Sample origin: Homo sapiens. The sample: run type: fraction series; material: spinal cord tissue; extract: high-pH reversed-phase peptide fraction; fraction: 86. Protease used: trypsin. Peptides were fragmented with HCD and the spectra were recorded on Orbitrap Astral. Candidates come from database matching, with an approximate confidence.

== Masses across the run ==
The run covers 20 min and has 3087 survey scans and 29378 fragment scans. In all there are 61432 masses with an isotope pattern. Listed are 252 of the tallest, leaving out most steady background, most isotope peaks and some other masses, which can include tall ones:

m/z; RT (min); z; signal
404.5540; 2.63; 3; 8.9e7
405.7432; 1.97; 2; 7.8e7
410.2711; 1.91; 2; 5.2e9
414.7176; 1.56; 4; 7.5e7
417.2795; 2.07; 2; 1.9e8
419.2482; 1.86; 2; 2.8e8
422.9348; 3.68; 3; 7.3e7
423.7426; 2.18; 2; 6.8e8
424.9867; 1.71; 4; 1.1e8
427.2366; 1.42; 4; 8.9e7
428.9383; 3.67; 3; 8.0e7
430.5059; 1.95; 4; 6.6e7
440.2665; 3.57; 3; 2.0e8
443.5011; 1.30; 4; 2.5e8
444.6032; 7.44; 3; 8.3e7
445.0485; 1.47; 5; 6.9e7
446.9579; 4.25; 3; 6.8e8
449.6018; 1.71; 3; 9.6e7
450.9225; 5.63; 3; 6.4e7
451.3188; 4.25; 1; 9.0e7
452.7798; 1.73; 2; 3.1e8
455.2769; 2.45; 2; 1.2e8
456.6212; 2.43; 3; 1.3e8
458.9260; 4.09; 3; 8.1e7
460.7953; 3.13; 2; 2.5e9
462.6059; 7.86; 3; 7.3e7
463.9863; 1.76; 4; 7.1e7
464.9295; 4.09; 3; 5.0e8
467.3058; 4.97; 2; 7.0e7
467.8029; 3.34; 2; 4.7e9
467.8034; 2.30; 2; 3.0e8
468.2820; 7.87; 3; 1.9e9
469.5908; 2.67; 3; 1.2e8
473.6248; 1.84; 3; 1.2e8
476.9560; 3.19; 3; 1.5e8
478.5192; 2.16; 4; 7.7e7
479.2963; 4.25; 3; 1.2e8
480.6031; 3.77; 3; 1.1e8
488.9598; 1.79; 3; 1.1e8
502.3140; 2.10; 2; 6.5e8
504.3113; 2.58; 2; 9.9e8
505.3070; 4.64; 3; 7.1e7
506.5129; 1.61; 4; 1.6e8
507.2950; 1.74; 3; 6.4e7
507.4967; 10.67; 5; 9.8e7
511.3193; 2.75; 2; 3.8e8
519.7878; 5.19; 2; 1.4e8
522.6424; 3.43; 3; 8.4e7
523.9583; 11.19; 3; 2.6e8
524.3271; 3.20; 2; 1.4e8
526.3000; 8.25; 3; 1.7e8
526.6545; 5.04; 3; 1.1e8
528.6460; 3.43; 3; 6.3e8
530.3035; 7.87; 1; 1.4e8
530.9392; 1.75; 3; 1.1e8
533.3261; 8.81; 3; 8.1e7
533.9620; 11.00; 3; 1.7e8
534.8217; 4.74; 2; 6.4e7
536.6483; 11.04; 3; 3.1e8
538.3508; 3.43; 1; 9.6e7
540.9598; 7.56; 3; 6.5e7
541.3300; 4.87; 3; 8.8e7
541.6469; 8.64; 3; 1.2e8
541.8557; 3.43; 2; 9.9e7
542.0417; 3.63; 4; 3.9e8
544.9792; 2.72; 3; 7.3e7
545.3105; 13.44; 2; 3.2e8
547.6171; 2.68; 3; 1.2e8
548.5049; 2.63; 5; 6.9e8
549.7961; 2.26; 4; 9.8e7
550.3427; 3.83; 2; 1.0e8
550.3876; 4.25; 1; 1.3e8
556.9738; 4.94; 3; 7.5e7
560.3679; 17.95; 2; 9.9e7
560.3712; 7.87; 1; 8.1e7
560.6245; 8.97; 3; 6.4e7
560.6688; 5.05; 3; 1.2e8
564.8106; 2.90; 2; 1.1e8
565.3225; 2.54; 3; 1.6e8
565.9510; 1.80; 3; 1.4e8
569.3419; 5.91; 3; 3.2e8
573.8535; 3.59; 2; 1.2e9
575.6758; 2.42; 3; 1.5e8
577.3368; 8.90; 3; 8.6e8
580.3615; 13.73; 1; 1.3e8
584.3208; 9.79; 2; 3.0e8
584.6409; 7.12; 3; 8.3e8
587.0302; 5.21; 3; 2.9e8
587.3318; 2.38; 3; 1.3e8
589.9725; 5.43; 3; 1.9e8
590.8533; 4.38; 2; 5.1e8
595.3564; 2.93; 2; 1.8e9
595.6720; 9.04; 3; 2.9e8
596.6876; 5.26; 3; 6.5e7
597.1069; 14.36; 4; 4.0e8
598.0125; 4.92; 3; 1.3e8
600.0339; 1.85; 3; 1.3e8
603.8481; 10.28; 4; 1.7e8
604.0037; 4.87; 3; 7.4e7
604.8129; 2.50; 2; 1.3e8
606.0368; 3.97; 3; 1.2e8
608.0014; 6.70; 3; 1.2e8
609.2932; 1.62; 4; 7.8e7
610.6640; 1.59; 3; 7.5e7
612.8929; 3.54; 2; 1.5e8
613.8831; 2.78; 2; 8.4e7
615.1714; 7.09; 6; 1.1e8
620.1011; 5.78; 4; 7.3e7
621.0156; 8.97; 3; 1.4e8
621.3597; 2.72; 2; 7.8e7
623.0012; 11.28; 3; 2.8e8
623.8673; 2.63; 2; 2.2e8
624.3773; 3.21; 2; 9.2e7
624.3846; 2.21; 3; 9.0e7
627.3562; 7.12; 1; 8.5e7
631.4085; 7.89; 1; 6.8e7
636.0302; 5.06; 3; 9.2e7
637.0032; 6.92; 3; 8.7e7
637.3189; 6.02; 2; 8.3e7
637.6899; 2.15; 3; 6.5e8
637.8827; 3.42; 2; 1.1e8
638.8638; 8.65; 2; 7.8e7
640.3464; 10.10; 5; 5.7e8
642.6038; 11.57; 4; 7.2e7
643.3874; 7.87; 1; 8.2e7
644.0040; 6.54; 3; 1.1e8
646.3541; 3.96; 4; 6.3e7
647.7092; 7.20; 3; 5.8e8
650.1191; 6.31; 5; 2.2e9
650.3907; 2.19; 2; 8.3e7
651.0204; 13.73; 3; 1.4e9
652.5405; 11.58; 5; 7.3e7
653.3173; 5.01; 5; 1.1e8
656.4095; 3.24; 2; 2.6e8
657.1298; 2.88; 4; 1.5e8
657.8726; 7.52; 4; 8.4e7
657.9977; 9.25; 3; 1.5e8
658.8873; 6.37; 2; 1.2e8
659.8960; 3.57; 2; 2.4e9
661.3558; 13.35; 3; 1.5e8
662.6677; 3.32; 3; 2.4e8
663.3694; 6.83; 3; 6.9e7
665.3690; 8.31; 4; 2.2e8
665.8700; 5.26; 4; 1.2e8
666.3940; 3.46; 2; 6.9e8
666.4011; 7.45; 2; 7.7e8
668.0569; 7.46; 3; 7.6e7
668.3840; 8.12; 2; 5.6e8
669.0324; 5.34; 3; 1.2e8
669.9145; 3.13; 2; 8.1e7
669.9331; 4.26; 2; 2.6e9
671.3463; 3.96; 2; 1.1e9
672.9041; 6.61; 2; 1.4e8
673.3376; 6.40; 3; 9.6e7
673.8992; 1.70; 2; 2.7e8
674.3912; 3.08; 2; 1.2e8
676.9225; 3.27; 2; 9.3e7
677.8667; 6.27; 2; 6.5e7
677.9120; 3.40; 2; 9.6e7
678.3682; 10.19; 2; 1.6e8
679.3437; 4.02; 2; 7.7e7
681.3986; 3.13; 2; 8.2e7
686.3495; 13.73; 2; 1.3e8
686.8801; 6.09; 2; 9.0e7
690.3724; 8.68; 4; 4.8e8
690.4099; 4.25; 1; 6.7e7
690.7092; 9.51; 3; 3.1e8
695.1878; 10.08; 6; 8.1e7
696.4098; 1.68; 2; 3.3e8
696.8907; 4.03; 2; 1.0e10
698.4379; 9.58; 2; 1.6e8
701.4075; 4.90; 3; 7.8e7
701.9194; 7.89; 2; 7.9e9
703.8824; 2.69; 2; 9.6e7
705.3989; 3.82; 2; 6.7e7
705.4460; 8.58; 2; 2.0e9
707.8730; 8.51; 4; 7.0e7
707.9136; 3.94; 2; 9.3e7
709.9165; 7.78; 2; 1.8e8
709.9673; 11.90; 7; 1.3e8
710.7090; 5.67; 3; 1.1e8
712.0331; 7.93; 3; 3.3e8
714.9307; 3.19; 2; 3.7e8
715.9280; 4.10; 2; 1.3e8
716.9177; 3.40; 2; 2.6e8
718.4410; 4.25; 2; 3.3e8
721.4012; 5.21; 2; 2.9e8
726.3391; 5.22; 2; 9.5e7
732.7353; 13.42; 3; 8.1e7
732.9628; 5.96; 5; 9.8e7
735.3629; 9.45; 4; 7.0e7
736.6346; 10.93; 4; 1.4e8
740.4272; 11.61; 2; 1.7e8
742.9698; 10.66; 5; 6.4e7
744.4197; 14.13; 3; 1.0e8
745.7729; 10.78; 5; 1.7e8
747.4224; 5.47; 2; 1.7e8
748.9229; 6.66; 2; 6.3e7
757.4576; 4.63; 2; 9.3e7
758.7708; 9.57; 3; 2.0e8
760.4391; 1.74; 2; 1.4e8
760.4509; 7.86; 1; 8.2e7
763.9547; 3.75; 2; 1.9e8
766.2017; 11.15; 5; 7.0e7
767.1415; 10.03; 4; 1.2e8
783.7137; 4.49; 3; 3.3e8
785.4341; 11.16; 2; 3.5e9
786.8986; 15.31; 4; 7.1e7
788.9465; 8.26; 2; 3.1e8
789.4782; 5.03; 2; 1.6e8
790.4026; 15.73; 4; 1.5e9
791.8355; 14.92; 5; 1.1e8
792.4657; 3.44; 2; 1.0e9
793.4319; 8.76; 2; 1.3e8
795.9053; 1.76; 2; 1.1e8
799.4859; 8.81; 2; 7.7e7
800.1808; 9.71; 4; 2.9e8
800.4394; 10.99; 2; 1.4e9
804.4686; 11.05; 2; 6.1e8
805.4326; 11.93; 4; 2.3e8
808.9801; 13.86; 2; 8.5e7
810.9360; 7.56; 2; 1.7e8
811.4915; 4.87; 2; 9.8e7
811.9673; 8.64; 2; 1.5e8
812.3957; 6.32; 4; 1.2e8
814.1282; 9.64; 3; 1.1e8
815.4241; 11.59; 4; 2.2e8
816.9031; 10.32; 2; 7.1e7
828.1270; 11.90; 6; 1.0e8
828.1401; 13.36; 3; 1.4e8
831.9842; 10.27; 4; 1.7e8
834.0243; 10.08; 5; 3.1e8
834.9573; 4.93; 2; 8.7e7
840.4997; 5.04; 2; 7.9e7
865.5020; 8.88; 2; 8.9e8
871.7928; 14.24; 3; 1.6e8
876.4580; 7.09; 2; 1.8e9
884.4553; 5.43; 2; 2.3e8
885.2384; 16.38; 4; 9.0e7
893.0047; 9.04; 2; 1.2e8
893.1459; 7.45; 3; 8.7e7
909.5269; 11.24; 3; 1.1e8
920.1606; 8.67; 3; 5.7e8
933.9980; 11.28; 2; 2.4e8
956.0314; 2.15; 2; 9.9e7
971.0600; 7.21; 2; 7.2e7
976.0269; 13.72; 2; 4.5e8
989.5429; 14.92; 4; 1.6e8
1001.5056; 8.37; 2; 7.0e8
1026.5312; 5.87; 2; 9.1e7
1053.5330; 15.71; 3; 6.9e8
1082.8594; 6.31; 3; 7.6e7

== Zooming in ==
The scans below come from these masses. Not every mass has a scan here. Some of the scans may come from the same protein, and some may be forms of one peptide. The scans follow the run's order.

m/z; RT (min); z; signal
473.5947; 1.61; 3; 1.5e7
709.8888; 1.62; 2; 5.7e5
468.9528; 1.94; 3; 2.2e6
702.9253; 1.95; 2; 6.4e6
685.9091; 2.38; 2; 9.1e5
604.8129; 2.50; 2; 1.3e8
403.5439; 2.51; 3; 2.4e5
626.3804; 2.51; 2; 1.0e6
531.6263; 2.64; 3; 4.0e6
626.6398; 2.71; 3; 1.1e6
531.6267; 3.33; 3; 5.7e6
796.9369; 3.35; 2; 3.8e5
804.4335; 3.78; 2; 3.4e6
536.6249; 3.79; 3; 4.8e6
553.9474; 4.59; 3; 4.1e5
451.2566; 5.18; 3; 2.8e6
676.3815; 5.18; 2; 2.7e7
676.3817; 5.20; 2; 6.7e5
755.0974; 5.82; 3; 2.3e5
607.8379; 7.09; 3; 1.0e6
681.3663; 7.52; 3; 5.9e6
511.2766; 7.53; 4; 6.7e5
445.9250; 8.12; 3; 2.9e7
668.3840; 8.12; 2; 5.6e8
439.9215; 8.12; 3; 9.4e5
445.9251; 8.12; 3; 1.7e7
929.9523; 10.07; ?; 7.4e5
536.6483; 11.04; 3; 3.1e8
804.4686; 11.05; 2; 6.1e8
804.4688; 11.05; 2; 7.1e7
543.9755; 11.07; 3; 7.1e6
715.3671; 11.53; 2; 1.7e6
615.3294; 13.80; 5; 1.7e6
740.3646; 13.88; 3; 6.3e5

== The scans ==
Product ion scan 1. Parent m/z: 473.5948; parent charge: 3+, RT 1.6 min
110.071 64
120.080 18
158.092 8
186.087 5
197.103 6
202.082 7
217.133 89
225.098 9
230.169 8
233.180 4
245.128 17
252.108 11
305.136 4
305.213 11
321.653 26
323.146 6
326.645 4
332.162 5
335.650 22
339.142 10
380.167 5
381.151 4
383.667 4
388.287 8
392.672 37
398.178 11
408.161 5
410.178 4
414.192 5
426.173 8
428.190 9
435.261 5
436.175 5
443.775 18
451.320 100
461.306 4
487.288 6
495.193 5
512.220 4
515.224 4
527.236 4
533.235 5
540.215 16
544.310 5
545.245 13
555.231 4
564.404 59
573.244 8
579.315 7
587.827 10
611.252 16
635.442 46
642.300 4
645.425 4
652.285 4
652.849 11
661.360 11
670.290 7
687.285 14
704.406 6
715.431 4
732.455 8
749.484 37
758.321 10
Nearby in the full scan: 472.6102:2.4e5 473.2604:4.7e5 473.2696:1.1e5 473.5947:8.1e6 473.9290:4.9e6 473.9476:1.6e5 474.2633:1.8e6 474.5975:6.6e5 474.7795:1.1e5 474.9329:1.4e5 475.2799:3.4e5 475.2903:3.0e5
Best match: PFSNSHNALK[TMTpro]
ID confidence: confident
Close rivals: nothing close
Source protein: Creatine kinase B-type (CKB, P12277)
Identified fragments: 451.320 is y1; 564.404 is y2; 635.442 is y3; 749.484 is y4; 443.775 is y5 2+; 487.288 is y6 2+; 544.310 is y7 2+; 587.827 is y8 2+; 661.360 is y9 2+; 245.128 is b2; 332.162 is b3; 533.235 is b5; 670.290 is b6; 335.650 is b6 2+; 392.672 is b7 2+; 428.190 is b8 2+; 732.455 is y4-NH3; 435.261 is y5-NH3 2+; 579.315 is y8-NH3 2+; 652.849 is y9-NH3 2+; 515.224 is b5-H2O; 652.285 is b6-H2O; 326.645 is b6-H2O 2+; 383.667 is b7-H2O 2+; 217.133 is a2; 642.300 is a6; 158.092 is internal NA-CO; 186.087 is internal NA; 197.103 is internal SH-CO; 202.082 is internal SN; 225.098 is internal SH; 252.108 is internal HN; 323.146 is internal HNA; 339.142 is internal NSH; 410.178 is internal SHNA; 426.173 is internal SNSH; 110.071 is imm. H; 120.080 is imm. F; 305.213 is intact tag

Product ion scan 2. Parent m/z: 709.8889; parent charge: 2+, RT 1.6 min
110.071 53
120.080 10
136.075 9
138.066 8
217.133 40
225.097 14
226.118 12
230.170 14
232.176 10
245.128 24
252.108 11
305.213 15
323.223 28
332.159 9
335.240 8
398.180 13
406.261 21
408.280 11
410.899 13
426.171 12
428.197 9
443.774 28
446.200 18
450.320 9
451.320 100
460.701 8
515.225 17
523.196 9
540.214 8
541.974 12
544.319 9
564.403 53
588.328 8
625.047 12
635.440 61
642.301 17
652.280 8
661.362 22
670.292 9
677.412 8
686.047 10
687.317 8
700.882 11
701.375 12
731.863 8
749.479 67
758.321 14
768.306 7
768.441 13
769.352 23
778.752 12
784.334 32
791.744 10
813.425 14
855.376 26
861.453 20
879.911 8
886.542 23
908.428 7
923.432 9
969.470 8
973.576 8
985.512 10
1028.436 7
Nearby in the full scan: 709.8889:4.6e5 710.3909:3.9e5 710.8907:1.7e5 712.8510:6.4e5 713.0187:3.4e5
Same neutral mass as scan 1, at another charge and at about the same time. Shared peaks include scan 1's b8 2+, y1, y2, y3, y4, y5 2+, y7 2+ and y9 2+.
Best match: PFSNSHNALK[TMTpro]
ID confidence: confident
Close rivals: nothing close
Source protein: Creatine kinase B-type (CKB, P12277)
Identified fragments: 451.320 is y1; 564.403 is y2; 635.440 is y3; 749.479 is y4; 886.542 is y5; 443.774 is y5 2+; 973.576 is y6; 544.319 is y7 2+; 661.362 is y9 2+; 245.128 is b2; 332.159 is b3; 446.200 is b4; 670.292 is b6; 784.334 is b7; 855.376 is b8; 428.197 is b8 2+; 515.225 is b5-H2O; 652.280 is b6-H2O; 217.133 is a2; 642.301 is a6; 700.882 is precursor-H2O 2+; 701.375 is precursor-NH3 2+; 225.097 is internal SH; 252.108 is internal HN; 426.171 is internal SNSH; 110.071 is imm. H; 120.080 is imm. F; 305.213 is intact tag

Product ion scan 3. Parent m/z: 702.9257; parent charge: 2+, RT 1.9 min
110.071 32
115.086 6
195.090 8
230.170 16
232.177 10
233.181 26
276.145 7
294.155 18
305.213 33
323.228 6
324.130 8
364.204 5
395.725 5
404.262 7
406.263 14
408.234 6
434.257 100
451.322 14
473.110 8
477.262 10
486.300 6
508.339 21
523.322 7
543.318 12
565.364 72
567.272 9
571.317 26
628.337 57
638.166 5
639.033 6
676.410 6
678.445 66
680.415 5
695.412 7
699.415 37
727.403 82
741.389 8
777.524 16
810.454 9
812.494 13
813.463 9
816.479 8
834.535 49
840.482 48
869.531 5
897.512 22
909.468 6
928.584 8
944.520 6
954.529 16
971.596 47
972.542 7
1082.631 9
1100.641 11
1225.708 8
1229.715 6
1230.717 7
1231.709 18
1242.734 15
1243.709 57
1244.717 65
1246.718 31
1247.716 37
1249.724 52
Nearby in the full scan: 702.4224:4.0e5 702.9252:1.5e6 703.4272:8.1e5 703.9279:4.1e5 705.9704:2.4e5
Best match: [TMTpro]-EHGVLGGK[TMTpro]
ID confidence: confident
Close rivals: nothing close
Source protein: Putative hydrolase DDAH2 (DDAH2, O95865)
Identified fragments: 451.322 is y1; 508.339 is y2; 565.364 is y3; 678.445 is y4; 777.524 is y5; 834.535 is y6; 971.596 is y7; 486.300 is y7 2+; 434.257 is b1; 571.317 is b2; 628.337 is b3; 727.403 is b4; 364.204 is b4 2+; 840.482 is b5; 897.512 is b6; 954.529 is b7; 406.263 is a1; 543.318 is a2; 812.494 is a5; 294.155 is internal HGV; 110.071 is imm. H; 305.213 is intact tag

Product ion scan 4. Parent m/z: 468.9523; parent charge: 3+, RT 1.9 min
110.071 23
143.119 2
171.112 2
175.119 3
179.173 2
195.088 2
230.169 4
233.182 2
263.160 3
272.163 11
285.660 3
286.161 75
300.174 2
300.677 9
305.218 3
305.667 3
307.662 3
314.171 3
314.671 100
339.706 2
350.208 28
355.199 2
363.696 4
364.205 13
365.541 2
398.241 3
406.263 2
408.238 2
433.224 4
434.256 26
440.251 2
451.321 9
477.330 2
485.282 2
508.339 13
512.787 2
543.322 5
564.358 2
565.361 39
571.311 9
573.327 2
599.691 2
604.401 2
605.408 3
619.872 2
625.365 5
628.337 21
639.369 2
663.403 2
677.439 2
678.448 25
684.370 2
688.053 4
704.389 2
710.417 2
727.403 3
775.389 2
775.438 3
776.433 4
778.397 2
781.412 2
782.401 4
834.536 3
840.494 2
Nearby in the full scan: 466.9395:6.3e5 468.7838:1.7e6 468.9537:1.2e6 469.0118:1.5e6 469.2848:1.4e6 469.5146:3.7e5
The same neutral mass as scan 3, at another charge and at about the same time. The peaks in common include that scan's b4, b4 2+, b5, y1, y2, y3, y4 and y6.
Best match: [TMTpro]-EHGVLGGK[TMTpro]
ID confidence: confident
Close rivals: nothing close
Source protein: Putative hydrolase DDAH2 (DDAH2, O95865)
Identified fragments: 451.321 is y1; 508.339 is y2; 565.361 is y3; 678.448 is y4; 834.536 is y6; 434.256 is b1; 571.311 is b2; 286.161 is b2 2+; 628.337 is b3; 314.671 is b3 2+; 727.403 is b4; 364.205 is b4 2+; 840.494 is b5; 305.667 is b3-H2O 2+; 355.199 is b4-H2O 2+; 440.251 is b6-H2O 2+; 406.263 is a1; 543.322 is a2; 143.119 is internal LG-CO; 171.112 is internal LG; 195.088 is internal HG; 110.071 is imm. H

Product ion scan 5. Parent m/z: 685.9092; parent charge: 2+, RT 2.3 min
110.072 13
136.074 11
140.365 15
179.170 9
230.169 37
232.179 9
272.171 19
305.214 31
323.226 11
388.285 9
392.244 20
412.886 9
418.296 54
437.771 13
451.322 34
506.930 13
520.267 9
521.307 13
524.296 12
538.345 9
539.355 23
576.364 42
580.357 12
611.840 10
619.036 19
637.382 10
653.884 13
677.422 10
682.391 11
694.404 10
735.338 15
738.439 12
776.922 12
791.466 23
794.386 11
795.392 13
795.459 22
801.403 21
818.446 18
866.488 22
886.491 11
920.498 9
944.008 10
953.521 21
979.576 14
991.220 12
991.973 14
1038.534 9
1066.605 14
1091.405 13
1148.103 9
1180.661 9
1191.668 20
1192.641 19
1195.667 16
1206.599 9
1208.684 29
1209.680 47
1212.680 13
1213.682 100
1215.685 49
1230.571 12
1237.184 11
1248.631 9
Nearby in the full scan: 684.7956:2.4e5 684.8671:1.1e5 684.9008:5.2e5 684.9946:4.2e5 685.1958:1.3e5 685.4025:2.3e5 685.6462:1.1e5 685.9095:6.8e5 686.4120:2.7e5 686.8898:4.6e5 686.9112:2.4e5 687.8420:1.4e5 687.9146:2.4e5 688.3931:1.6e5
Best match: [TMTpro]-SLATGGEK[TMTpro]
ID confidence: confident
Close rivals: nothing close
Source protein: Coatomer subunit epsilon (COPE, O14579)
Identified fragments: 451.322 is y1; 580.357 is y2; 637.382 is y3; 694.404 is y4; 795.459 is y5; 866.488 is y6; 979.576 is y7; 392.244 is b1; 576.364 is b3; 677.422 is b4; 791.466 is b6; 920.498 is b7; 305.214 is intact tag

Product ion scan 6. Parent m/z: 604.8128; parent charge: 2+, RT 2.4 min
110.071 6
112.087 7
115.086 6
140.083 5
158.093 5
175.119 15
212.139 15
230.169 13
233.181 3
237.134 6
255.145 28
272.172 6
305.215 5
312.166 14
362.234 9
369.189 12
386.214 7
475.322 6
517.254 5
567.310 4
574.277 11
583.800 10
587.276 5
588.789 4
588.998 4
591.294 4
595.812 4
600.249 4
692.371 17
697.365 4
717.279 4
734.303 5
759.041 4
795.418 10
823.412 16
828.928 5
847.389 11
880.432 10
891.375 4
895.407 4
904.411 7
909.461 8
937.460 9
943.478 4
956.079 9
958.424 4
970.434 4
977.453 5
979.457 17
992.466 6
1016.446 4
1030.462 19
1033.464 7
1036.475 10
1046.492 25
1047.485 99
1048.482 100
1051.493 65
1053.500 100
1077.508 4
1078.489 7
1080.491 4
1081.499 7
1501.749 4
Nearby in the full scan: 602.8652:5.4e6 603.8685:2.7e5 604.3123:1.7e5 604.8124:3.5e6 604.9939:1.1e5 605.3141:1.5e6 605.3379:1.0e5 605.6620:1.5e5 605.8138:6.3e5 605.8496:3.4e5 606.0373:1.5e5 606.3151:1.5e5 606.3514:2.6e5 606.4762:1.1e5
Best match: [TMTpro]-GLC[Carbamidomethyl]GMGGPR
ID confidence: confident
Close rivals: nothing close
Source protein: Putative hydrolase DDAH2 (DDAH2, O95865)
Identified fragments: 175.119 is y1; 272.172 is y2; 386.214 is y4; 517.254 is y5; 574.277 is y6; 734.303 is y7; 847.389 is y8; 362.234 is b1; 475.322 is b2; 692.371 is b4; 823.412 is b5; 880.432 is b6; 937.460 is b7; 158.093 is y1-NH3; 255.145 is y2-NH3; 312.166 is y3-NH3; 369.189 is y4-NH3; 717.279 is y7-NH3; 795.418 is a5; 909.461 is a7; 595.812 is precursor-H2O 2+; 112.087 is imm. R-NH3; 305.215 is intact tag

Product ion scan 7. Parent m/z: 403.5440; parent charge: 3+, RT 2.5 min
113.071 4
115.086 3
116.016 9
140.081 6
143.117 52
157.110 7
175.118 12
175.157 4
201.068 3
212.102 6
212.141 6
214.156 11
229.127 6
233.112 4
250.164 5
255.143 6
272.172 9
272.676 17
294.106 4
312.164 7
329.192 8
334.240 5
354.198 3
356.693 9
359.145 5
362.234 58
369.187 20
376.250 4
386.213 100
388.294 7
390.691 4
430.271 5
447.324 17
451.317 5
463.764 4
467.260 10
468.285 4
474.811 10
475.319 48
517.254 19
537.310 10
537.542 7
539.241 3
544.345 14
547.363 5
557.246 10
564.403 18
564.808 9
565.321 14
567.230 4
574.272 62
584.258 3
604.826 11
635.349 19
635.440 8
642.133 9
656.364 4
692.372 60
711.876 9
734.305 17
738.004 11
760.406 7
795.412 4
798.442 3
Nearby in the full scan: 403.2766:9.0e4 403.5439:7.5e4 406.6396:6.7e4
Same neutral mass as scan 6, in a different charge state and at about the same time. Shared peaks include scan 6's b2, b4, y1, y2, y4, y5, y6 and y7.
Best match: [TMTpro]-GLC[Carbamidomethyl]GMGGPR
ID confidence: confident
Close rivals: nothing close
Source protein: Putative hydrolase DDAH2 (DDAH2, O95865)
Identified fragments: 175.118 is y1; 272.172 is y2; 329.192 is y3; 386.213 is y4; 517.254 is y5; 574.272 is y6; 734.305 is y7; 362.234 is b1; 475.319 is b2; 635.349 is b3; 692.372 is b4; 157.110 is y1-H2O; 255.143 is y2-NH3; 312.164 is y3-NH3; 369.187 is y4-NH3; 557.246 is y6-NH3; 359.145 is y7-NH3 2+; 334.240 is a1; 447.324 is a2; 212.102 is internal GGP

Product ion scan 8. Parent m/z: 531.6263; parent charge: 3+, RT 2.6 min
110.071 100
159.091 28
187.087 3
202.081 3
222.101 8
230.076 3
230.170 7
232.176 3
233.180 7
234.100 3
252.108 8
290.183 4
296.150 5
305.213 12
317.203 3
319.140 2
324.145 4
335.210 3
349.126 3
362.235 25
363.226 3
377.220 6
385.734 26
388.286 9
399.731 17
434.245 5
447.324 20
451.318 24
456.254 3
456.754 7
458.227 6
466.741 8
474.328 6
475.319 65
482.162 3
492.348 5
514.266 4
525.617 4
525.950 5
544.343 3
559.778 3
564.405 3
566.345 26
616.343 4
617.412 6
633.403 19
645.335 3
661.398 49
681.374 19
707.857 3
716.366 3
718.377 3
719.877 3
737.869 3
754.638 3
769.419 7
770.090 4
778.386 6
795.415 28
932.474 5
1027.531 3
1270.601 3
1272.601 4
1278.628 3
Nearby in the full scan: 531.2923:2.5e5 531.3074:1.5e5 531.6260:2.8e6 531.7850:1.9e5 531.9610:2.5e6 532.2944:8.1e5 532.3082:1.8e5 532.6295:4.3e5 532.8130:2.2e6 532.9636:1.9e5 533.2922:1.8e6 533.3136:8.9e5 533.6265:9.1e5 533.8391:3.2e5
Best match: [TMTpro]-GIWHNDN[Deamidated]K[TMTpro]
ID confidence: confident
Close rivals: nothing close
Source protein: Creatine kinase B-type (CKB, P12277) (or a close relative)
Identified fragments: 451.318 is y1; 566.345 is y2; 681.374 is y3; 795.415 is y4; 932.474 is y5; 466.741 is y5 2+; 559.778 is y6 2+; 362.235 is b1; 475.319 is b2; 661.398 is b3; 399.731 is b4 2+; 456.754 is b5 2+; 1027.531 is b6; 514.266 is b6 2+; 778.386 is y4-NH3; 458.227 is y5-NH3 2+; 447.324 is a2; 633.403 is a3; 525.950 is precursor-NH3 3+; 202.081 is internal ND-CO; 230.076 is internal ND; 252.108 is internal HN; 296.150 is internal WH-CO; 324.145 is internal WH; 482.162 is internal HNDN[Deamidated]; 110.071 is imm. H; 159.091 is imm. W; 305.213 is intact tag

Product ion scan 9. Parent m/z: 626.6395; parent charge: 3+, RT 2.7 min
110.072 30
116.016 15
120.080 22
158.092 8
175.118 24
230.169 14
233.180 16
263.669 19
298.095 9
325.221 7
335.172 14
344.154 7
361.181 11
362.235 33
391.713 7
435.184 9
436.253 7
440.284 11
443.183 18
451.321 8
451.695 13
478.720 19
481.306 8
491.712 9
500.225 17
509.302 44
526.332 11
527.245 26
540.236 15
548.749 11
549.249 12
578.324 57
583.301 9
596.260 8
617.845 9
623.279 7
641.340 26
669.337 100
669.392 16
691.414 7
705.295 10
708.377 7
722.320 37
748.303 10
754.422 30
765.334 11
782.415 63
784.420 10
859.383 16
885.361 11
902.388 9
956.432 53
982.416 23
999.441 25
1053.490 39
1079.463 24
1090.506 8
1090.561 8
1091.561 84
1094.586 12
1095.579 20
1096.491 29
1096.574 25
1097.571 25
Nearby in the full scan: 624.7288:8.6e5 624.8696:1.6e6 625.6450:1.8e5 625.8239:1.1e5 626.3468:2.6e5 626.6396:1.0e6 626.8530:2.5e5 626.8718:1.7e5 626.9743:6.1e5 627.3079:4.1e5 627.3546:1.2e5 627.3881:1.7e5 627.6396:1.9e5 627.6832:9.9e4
Best match: [TMTpro]-GFC[Carbamidomethyl]LPPHC[Carbamidomethyl]SR[Deamidated]GER
ID confidence: probable
Close rivals: nothing close
Source protein: Creatine kinase B-type (CKB, P12277)
Identified fragments: 175.118 is y1; 361.181 is y3; 765.334 is y6; 902.388 is y7; 451.695 is y7 2+; 999.441 is y8; 500.225 is y8 2+; 1096.491 is y9; 548.749 is y9 2+; 362.235 is b1; 509.302 is b2; 669.337 is b3; 782.415 is b4; 158.092 is y1-NH3; 344.154 is y3-NH3; 748.303 is y6-NH3; 885.361 is y7-NH3; 443.183 is y7-NH3 2+; 982.416 is y8-NH3; 491.712 is y8-NH3 2+; 1079.463 is y9-NH3; 540.236 is y9-NH3 2+; 1095.579 is b7-H2O; 481.306 is a2; 641.340 is a3; 754.422 is a4; 298.095 is internal HC[Carbamidomethyl]; 110.072 is imm. H; 120.080 is imm. F; 549.249 is y9 2+ iso1; 1096.574 is b7-H2O iso1; 1097.571 is b7-H2O iso2

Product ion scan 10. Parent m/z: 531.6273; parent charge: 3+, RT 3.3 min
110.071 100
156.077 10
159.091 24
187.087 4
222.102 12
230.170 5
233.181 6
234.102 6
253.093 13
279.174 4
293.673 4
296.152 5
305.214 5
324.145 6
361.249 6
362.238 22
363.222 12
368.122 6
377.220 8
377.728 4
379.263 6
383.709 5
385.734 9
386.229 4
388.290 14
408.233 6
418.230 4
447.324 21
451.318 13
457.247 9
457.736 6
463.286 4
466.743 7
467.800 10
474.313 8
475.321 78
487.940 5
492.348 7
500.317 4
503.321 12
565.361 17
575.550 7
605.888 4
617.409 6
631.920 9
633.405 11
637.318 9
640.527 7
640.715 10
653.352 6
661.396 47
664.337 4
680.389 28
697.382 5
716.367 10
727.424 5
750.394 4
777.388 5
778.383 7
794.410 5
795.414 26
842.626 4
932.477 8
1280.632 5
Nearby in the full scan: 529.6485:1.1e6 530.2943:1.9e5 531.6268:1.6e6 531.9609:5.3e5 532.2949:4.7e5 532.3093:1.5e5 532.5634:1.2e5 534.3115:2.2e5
Same precursor as scan 8. A modification may sit on another residue here, which would move the fragments between the two sites. Shared peaks include that scan's b1, b2, b3, y1, y4, y5 and y5 2+.
Best match: [TMTpro]-GIWHN[Deamidated]DNK[TMTpro]
ID confidence: confident
Close rivals: nothing close
Source protein: Creatine kinase B-type (CKB, P12277) (or a close relative)
Identified fragments: 451.318 is y1; 565.361 is y2; 680.389 is y3; 795.414 is y4; 932.477 is y5; 466.743 is y5 2+; 362.238 is b1; 475.321 is b2; 661.396 is b3; 457.247 is b5 2+; 778.383 is y4-NH3; 457.736 is y5-H2O 2+; 447.324 is a2; 633.405 is a3; 253.093 is internal HN[Deamidated]; 296.152 is internal WH-CO; 324.145 is internal WH; 368.122 is internal HN[Deamidated]D; 110.071 is imm. H; 159.091 is imm. W; 305.214 is intact tag

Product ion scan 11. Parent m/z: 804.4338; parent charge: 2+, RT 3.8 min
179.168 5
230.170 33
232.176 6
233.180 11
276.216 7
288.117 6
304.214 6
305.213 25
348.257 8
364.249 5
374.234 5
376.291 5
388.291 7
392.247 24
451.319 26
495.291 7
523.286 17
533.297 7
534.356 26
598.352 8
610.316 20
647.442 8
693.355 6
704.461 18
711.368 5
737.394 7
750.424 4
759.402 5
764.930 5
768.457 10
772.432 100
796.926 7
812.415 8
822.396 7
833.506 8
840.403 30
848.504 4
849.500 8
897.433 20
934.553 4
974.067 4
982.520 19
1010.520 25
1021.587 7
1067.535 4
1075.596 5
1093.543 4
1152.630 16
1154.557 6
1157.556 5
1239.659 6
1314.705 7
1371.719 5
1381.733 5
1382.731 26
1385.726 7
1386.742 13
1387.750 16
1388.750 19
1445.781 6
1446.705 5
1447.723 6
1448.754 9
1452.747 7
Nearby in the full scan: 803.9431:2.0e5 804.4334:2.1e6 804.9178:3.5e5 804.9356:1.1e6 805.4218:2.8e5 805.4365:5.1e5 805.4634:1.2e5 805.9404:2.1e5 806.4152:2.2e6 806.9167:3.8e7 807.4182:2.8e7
Best match: [TMTpro]-SMSTEGLM[Oxidation]K[TMTpro]
ID confidence: confident
Close rivals: nothing close
Source protein: Citrate synthase, mitochondrial (CS, O75390)
Identified fragments: 451.319 is y1; 598.352 is y2; 768.457 is y4; 392.247 is b1; 523.286 is b2; 610.316 is b3; 711.368 is b4; 840.403 is b5; 897.433 is b6; 1010.520 is b7; 1157.556 is b8; 534.356 is y2-CH4SO; 647.442 is y3-CH4SO; 704.461 is y4-CH4SO; 833.506 is y5-CH4SO; 934.553 is y6-CH4SO; 1021.587 is y7-CH4SO; 1152.630 is y8-CH4SO; 693.355 is b4-H2O; 822.396 is b5-H2O; 1093.543 is b8-CH4SO; 364.249 is a1; 495.291 is a2; 812.415 is a5; 982.520 is a7; 772.432 is precursor-CH4SO 2+; 288.117 is internal TEG; 305.213 is intact tag

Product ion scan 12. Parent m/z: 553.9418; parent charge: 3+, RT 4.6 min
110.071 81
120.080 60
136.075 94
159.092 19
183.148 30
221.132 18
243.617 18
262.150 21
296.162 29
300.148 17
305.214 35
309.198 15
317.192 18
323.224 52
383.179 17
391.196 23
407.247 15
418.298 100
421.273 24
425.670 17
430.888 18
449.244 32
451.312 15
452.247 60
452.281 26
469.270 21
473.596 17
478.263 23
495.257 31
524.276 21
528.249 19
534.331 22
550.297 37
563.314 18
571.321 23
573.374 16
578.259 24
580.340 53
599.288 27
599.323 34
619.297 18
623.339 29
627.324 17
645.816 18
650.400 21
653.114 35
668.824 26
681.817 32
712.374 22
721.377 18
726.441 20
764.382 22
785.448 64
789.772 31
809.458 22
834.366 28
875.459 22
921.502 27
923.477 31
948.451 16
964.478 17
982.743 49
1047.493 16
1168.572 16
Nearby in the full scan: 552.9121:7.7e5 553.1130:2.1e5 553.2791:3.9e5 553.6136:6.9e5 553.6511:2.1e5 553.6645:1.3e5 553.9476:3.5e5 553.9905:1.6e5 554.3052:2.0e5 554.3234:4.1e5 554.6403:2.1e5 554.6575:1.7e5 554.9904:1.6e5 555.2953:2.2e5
Best match: [TMTpro]-M[Oxidation]FADYLAHESR
ID confidence: confident
Close rivals: nothing close
Source protein: Coatomer subunit epsilon (COPE, O14579)
Identified fragments: 262.150 is y2; 391.196 is y3; 528.249 is y4; 599.288 is y5; 300.148 is y5 2+; 712.374 is y6; 452.247 is b1; 599.323 is b2; 948.451 is b5; 571.321 is a2; 110.071 is imm. H; 120.080 is imm. F; 136.075 is imm. Y; 305.214 is intact tag

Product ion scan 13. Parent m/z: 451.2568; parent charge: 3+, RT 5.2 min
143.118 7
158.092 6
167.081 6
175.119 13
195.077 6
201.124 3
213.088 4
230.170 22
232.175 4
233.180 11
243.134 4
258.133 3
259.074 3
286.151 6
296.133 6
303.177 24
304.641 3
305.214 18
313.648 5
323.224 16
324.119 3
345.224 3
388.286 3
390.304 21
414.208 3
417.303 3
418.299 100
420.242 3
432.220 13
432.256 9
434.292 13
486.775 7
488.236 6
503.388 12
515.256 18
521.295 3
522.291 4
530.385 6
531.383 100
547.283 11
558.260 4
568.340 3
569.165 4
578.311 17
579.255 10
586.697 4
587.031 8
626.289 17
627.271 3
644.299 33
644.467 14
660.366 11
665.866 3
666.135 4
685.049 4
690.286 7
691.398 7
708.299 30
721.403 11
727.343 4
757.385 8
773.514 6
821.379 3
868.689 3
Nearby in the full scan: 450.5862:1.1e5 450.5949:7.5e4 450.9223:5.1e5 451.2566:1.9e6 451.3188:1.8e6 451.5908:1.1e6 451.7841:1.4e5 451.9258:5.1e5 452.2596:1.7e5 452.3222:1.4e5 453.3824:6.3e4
Best match: [TMTpro]-LLIEM[Oxidation]EQR
ID confidence: confident
Close rivals: nothing close
Source protein: Creatine kinase B-type (CKB, P12277)
Identified fragments: 175.119 is y1; 303.177 is y2; 432.220 is y3; 579.255 is y4; 708.299 is y5; 821.379 is y6; 418.299 is b1; 531.383 is b2; 644.467 is b3; 773.514 is b4; 158.092 is y1-NH3; 286.151 is y2-NH3; 414.208 is y3-H2O; 515.256 is y4-CH4SO; 644.299 is y5-CH4SO; 690.286 is y5-H2O; 757.385 is y6-CH4SO; 390.304 is a1; 503.388 is a2; 243.134 is internal IE; 305.214 is intact tag

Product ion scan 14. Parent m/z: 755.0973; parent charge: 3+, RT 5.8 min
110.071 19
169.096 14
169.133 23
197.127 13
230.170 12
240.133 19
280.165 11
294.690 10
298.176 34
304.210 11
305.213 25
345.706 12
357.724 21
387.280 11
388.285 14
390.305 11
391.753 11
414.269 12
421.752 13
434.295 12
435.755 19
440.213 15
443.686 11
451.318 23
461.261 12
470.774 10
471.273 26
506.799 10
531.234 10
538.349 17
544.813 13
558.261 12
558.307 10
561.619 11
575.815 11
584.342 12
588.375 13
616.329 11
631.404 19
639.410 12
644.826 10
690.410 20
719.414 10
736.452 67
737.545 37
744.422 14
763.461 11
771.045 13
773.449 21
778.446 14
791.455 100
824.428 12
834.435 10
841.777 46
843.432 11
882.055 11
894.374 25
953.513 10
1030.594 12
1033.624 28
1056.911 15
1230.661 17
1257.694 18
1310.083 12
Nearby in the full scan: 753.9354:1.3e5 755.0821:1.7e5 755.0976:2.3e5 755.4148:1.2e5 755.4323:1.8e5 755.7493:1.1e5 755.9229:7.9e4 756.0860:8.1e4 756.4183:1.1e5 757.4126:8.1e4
Best match: [TMTpro]-GSALGTPAAAEPVTPTSK[TMTpro]
ID confidence: probable
Close rivals: nothing close
Source protein: Tyrosine-protein kinase ABL1 (ABL1, P00519)
Identified fragments: 451.318 is y1; 538.349 is y2; 639.410 is y3; 736.452 is y4; 1033.624 is y7; 690.410 is b5; 791.455 is b6; 1030.594 is b9; 1230.661 is b11; 434.295 is y1-NH3; 719.414 is y4-NH3; 778.446 is y13-H2O 2+; 773.449 is b6-H2O; 763.461 is a6; 240.133 is internal PAA; 280.165 is internal PVT-H2O; 298.176 is internal PVT; 440.213 is internal PAAAE; 305.213 is intact tag

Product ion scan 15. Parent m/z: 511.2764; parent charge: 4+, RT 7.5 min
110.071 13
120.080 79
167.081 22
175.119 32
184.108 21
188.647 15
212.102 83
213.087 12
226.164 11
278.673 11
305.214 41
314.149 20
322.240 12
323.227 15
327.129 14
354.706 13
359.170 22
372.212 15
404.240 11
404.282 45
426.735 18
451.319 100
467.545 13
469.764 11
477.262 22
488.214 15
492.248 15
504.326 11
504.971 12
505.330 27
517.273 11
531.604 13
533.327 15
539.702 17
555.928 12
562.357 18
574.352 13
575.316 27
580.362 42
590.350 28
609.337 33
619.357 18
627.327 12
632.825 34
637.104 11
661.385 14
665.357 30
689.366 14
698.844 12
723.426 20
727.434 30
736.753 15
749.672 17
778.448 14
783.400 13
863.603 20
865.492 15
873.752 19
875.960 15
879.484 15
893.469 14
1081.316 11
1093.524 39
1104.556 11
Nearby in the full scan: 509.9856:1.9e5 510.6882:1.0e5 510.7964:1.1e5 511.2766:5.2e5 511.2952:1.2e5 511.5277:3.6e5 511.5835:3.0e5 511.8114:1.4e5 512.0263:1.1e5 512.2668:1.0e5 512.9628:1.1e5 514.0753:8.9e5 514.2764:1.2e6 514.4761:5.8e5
Best match: [TMTpro]-VTC[Carbamidomethyl]IDPNPNFEK[TMTpro]
ID confidence: confident
Close rivals: nothing close
Source protein: Thiol S-methyltransferase TMT1A (TMT1A, Q9H8H3)
Identified fragments: 451.319 is y1; 226.164 is y1 2+; 580.362 is y2; 727.434 is y3; 469.764 is y5 2+; 575.316 is y7 2+; 632.825 is y8 2+; 689.366 is y9 2+; 404.282 is b1; 505.330 is b2; 665.357 is b3; 778.448 is b4; 893.469 is b5; 1104.556 is b7; 562.357 is y2-H2O; 327.129 is internal DPN; 359.170 is internal PNF; 488.214 is internal PNFE; 120.080 is imm. F; 305.214 is intact tag

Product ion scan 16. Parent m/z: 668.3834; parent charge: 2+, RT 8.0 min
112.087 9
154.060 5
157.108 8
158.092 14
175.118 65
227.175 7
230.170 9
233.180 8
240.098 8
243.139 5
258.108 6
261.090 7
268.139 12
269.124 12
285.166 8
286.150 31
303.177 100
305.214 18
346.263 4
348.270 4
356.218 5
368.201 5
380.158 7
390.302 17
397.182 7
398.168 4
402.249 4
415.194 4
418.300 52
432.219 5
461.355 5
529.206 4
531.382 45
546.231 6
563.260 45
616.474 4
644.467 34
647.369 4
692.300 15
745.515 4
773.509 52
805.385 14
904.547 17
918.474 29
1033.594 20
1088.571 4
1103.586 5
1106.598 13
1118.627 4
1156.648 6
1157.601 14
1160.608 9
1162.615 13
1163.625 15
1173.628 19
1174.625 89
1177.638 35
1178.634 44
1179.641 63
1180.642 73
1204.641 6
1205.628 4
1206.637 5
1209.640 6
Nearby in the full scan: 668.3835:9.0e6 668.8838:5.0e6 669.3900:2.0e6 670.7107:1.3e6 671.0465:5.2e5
Against scan 13, this peptide measures about 16.00 Da lighter. Recurring here: that scan's b1, b2, b3, b4, y1, y2 and y3. Moved by the same mass: scan 13's y4 to 563.260, y5 to 692.300, y6 to 805.385.
Best match: [TMTpro]-LLIEMEQR
ID confidence: confident
Close rivals: nothing close
Source protein: Creatine kinase B-type (CKB, P12277)
Identified fragments: 175.118 is y1; 303.177 is y2; 432.219 is y3; 563.260 is y4; 692.300 is y5; 805.385 is y6; 918.474 is y7; 418.300 is b1; 531.382 is b2; 644.467 is b3; 773.509 is b4; 904.547 is b5; 1033.594 is b6; 157.108 is y1-H2O; 158.092 is y1-NH3; 285.166 is y2-H2O; 286.150 is y2-NH3; 415.194 is y3-NH3; 546.231 is y4-NH3; 390.302 is a1; 616.474 is a3; 745.515 is a4; 227.175 is internal LI; 240.098 is internal EQ-H2O; 258.108 is internal EQ; 261.090 is internal EM; 356.218 is internal LIE; 112.087 is imm. R-NH3; 305.214 is intact tag

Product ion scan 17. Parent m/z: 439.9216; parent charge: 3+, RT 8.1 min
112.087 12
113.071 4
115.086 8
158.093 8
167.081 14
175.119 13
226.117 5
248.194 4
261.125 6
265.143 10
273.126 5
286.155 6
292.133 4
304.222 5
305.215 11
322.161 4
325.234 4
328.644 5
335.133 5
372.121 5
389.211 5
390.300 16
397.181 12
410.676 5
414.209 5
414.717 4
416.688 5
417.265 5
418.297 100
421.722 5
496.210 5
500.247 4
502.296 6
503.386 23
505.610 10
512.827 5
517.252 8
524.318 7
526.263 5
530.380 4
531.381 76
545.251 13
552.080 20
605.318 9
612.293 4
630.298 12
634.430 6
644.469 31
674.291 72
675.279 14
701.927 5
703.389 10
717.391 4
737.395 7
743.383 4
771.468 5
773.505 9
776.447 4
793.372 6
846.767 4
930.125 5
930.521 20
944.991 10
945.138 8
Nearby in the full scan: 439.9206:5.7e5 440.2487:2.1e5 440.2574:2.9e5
Against scan 16, this peptide measures about 18.01 Da lighter. Recurring here: scan 16's b1, b2, b3, b4 and y1. Shifted by that mass: scan 16's y3 to 414.209, y4 to 545.251, y5 to 674.291.
Best match: [TMTpro]-LLIEME[Dehydrated]QR
ID confidence: probable
Close rivals: nothing close
Source protein: Creatine kinase B-type (CKB, P12277)
Identified fragments: 175.119 is y1; 414.209 is y3; 545.251 is y4; 273.126 is y4 2+; 674.291 is y5; 418.297 is b1; 531.381 is b2; 644.469 is b3; 773.505 is b4; 158.093 is y1-NH3; 286.155 is y2-NH3; 397.181 is y3-NH3; 328.644 is y5-H2O 2+; 390.300 is a1; 503.386 is a2; 372.121 is internal EME[Dehydrated]; 112.087 is imm. R-NH3; 305.215 is intact tag

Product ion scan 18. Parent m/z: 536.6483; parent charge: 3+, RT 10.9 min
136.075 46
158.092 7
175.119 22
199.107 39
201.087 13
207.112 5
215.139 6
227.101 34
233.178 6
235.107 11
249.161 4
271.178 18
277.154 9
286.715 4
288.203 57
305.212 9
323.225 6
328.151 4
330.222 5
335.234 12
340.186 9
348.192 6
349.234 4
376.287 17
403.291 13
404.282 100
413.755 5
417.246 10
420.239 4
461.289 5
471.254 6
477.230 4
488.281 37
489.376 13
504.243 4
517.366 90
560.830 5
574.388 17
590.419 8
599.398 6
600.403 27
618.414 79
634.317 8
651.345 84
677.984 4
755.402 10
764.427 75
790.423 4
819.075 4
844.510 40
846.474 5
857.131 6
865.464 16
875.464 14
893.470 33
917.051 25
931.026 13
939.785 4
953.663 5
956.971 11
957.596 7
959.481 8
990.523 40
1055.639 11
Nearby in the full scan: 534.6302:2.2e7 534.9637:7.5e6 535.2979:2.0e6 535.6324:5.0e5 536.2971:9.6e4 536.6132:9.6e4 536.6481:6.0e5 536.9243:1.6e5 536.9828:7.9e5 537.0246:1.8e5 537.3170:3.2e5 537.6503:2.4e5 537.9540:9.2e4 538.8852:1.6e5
Best match: [TMTpro]-VLTPELYAELR
ID confidence: confident
Close rivals: nothing close
Source protein: Creatine kinase B-type (CKB, P12277)
Identified fragments: 175.119 is y1; 288.203 is y2; 417.246 is y3; 488.281 is y4; 651.345 is y5; 764.427 is y6; 893.470 is y7; 990.523 is y8; 404.282 is b1; 517.366 is b2; 618.414 is b3; 844.510 is b5; 957.596 is b6; 158.092 is y1-NH3; 271.178 is y2-NH3; 471.254 is y4-NH3; 634.317 is y5-NH3; 875.464 is y7-H2O; 600.403 is b3-H2O; 376.287 is a1; 489.376 is a2; 590.419 is a3; 199.107 is internal TP; 201.087 is internal AE; 207.112 is internal YA-CO; 215.139 is internal LT; 227.101 is internal PE; 235.107 is internal YA; 249.161 is internal LY-CO; 277.154 is internal LY; 328.151 is internal TPE; 340.186 is internal PEL; 348.192 is internal LYA; 477.230 is internal ELYA; 136.075 is imm. Y; 305.212 is intact tag

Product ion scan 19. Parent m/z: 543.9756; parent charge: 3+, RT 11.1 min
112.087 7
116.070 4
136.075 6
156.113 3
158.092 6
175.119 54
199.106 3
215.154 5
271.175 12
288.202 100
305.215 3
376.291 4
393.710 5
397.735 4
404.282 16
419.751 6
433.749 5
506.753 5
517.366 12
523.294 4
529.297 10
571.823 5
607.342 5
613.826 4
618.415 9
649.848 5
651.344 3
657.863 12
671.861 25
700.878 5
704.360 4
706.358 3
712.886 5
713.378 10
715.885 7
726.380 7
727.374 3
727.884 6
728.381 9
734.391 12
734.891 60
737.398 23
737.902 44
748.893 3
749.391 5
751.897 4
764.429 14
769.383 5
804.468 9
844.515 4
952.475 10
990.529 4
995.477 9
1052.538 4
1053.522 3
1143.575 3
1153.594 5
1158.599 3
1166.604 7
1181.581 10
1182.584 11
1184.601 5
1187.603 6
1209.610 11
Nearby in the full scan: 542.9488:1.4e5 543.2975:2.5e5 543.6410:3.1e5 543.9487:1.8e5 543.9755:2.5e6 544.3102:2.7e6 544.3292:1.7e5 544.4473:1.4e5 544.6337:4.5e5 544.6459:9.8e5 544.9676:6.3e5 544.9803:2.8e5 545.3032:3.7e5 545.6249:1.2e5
Against scan 18, the neutral mass is about 21.98 Da heavier. The peaks in common include scan 18's b1, b2, b3, y1, y2, y5 and y6.
Best match: [TMTpro]-VLTPELYAELR and a sodium ion in place of a proton (+21.982 Da), position not fixed by the fragments
ID confidence: probable
Close rivals: nothing close
Source protein: Creatine kinase B-type (CKB, P12277)
Identified fragments: 175.119 is y1; 288.202 is y2; 651.344 is y5; 764.429 is y6; 506.753 is y8 2+; 613.826 is y10 2+; 404.282 is b1; 517.366 is b2; 618.415 is b3; 158.092 is y1-NH3; 271.175 is y2-NH3; 995.477 is y8-NH3; 1209.610 is y10-NH3; 376.291 is a1; 112.087 is imm. R-NH3; 136.075 is imm. Y; 305.215 is intact tag

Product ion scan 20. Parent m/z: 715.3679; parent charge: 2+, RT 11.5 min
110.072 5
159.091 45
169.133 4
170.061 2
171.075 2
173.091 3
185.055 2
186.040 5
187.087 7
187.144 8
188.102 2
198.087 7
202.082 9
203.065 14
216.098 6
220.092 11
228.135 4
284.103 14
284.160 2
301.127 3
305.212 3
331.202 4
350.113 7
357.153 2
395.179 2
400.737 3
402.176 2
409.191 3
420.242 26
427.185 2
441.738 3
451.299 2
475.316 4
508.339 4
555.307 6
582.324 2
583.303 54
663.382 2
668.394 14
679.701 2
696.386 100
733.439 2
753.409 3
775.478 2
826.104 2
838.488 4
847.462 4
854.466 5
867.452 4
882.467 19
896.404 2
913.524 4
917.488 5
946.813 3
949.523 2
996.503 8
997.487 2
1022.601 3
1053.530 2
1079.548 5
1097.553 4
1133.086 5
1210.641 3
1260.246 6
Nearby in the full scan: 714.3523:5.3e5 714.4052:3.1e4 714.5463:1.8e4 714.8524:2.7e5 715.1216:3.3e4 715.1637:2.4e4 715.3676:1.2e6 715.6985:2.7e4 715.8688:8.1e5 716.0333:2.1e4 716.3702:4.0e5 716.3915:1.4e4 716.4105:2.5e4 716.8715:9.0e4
Best match: [TMTpro]-DYIWNTLNS
ID confidence: confident
Close rivals: nothing close
Source protein: Citrate synthase, mitochondrial (CS, O75390)
Identified fragments: 220.092 is y2; 420.242 is b1; 583.303 is b2; 696.386 is b3; 882.467 is b4; 996.503 is b5; 1097.553 is b6; 1210.641 is b7; 202.082 is y2-H2O; 203.065 is y2-NH3; 1079.548 is b6-H2O; 555.307 is a2; 668.394 is a3; 854.466 is a4; 188.102 is internal NT-CO; 198.087 is internal NT-H2O; 216.098 is internal NT; 228.135 is internal LN; 301.127 is internal WN; 402.176 is internal WNT; 159.091 is imm. W; 305.212 is intact tag

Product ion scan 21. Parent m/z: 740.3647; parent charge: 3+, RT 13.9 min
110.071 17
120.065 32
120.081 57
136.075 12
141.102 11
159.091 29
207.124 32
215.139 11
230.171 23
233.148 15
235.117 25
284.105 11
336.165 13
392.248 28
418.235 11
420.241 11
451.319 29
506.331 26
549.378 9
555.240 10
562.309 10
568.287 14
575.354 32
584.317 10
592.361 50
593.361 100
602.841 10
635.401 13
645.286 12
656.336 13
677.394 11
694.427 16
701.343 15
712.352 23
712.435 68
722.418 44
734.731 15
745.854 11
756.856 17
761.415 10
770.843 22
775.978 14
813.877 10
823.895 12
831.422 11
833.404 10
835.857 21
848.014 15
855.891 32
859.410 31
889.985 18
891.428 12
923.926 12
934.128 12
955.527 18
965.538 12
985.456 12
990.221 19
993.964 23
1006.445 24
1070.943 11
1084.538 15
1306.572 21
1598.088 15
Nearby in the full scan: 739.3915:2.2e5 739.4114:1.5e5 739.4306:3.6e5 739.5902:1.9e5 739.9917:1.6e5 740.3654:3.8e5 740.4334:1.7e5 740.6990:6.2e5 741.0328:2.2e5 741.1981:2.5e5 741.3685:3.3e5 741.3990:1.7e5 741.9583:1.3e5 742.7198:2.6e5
Best match: [TMTpro]-DYEFM[Oxidation]WNPHLGYILT
ID confidence: confident
Close rivals: nothing close
Source protein: Creatine kinase B-type (CKB, P12277)
Identified fragments: 120.065 is y1; 233.148 is y2; 420.241 is b1; 712.352 is b3; 859.410 is b4; 1006.445 is b5; 1306.572 is b7; 770.843 is b9 2+; 855.891 is b11 2+; 993.964 is b13 2+; 215.139 is y2-H2O; 745.854 is y12-NH3 2+; 891.428 is y14-H2O 2+; 985.456 is b13-NH3 2+; 392.248 is a1; 831.422 is a4; 568.287 is internal PHLGY; 110.071 is imm. H; 120.081 is imm. F; 136.075 is imm. Y; 159.091 is imm. W

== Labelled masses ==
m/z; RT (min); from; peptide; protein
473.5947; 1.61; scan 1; PFSNSHNALK[TMTpro]; CKB
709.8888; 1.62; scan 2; PFSNSHNALK[TMTpro]; CKB
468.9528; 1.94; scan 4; [TMTpro]-EHGVLGGK[TMTpro]; DDAH2
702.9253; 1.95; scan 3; [TMTpro]-EHGVLGGK[TMTpro]; DDAH2
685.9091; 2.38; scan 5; [TMTpro]-SLATGGEK[TMTpro]; COPE
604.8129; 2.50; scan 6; [TMTpro]-GLC[Carbamidomethyl]GMGGPR; DDAH2
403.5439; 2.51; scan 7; [TMTpro]-GLC[Carbamidomethyl]GMGGPR; DDAH2
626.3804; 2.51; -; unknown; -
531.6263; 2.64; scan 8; [TMTpro]-GIWHNDN[Deamidated]K[TMTpro]; CKB (or a close relative)
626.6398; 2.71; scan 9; [TMTpro]-GFC[Carbamidomethyl]LPPHC[Carbamidomethyl]SR[Deamidated]GER; CKB
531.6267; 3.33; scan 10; [TMTpro]-GIWHN[Deamidated]DNK[TMTpro]; CKB (or a close relative)
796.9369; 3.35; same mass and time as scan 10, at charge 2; [TMTpro]-GIWHN[Deamidated]DNK[TMTpro]; CKB (or a close relative)
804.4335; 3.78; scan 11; [TMTpro]-SMSTEGLM[Oxidation]K[TMTpro]; CS
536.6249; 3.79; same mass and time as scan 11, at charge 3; [TMTpro]-SMSTEGLM[Oxidation]K[TMTpro]; CS
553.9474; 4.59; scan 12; [TMTpro]-M[Oxidation]FADYLAHESR; COPE
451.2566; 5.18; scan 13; [TMTpro]-LLIEM[Oxidation]EQR; CKB
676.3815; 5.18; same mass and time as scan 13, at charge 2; [TMTpro]-LLIEM[Oxidation]EQR; CKB
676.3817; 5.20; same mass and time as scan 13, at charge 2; [TMTpro]-LLIEM[Oxidation]EQR; CKB
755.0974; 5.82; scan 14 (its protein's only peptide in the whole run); [TMTpro]-GSALGTPAAAEPVTPTSK[TMTpro]; ABL1 (rests on one peptide)
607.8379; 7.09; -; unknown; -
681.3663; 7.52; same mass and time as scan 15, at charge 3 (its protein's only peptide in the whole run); [TMTpro]-VTC[Carbamidomethyl]IDPNPNFEK[TMTpro]; TMT1A (rests on one peptide)
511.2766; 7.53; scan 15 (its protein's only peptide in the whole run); [TMTpro]-VTC[Carbamidomethyl]IDPNPNFEK[TMTpro]; TMT1A (rests on one peptide)
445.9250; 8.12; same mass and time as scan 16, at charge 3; [TMTpro]-LLIEMEQR; CKB
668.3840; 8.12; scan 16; [TMTpro]-LLIEMEQR; CKB
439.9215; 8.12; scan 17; [TMTpro]-LLIEME[Dehydrated]QR; CKB
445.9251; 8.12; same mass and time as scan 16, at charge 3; [TMTpro]-LLIEMEQR; CKB
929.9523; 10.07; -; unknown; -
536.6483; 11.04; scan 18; [TMTpro]-VLTPELYAELR; CKB
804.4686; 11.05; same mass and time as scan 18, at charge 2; [TMTpro]-VLTPELYAELR; CKB
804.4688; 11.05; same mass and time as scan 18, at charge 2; [TMTpro]-VLTPELYAELR; CKB
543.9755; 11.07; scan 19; [TMTpro]-VLTPELYAELR with a sodium ion in place of a proton (+21.982 Da); the site is not settled; CKB
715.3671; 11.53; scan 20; [TMTpro]-DYIWNTLNS; CS
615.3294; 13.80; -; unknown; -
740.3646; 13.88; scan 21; [TMTpro]-DYEFM[Oxidation]WNPHLGYILT; CKB

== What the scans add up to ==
- Scans 1, 2, 8, 9, 10, 13, 16, 17, 18, 19 and 21: 6 peptides of Creatine kinase B-type (CKB, P12277). These scans cover residues 2-11, 33-43, 139-151, 216-223, 268-282 and 359-366 of its 381 residues. 1 of the peptides could also come from a close relative.
- Scans 3, 4, 6 and 7: 2 peptides of Putative hydrolase DDAH2 (DDAH2, O95865). These scans cover residues 44-51 and 174-182 of its 285 residues.
- Scans 5 and 12: 2 peptides of Coatomer subunit epsilon (COPE, O14579). These scans cover residues 86-96 and 190-197 of its 308 residues.
- Scans 11 and 20: 2 peptides of Citrate synthase, mitochondrial (CS, O75390). These scans cover residues 330-338 and 451-459 of its 466 residues.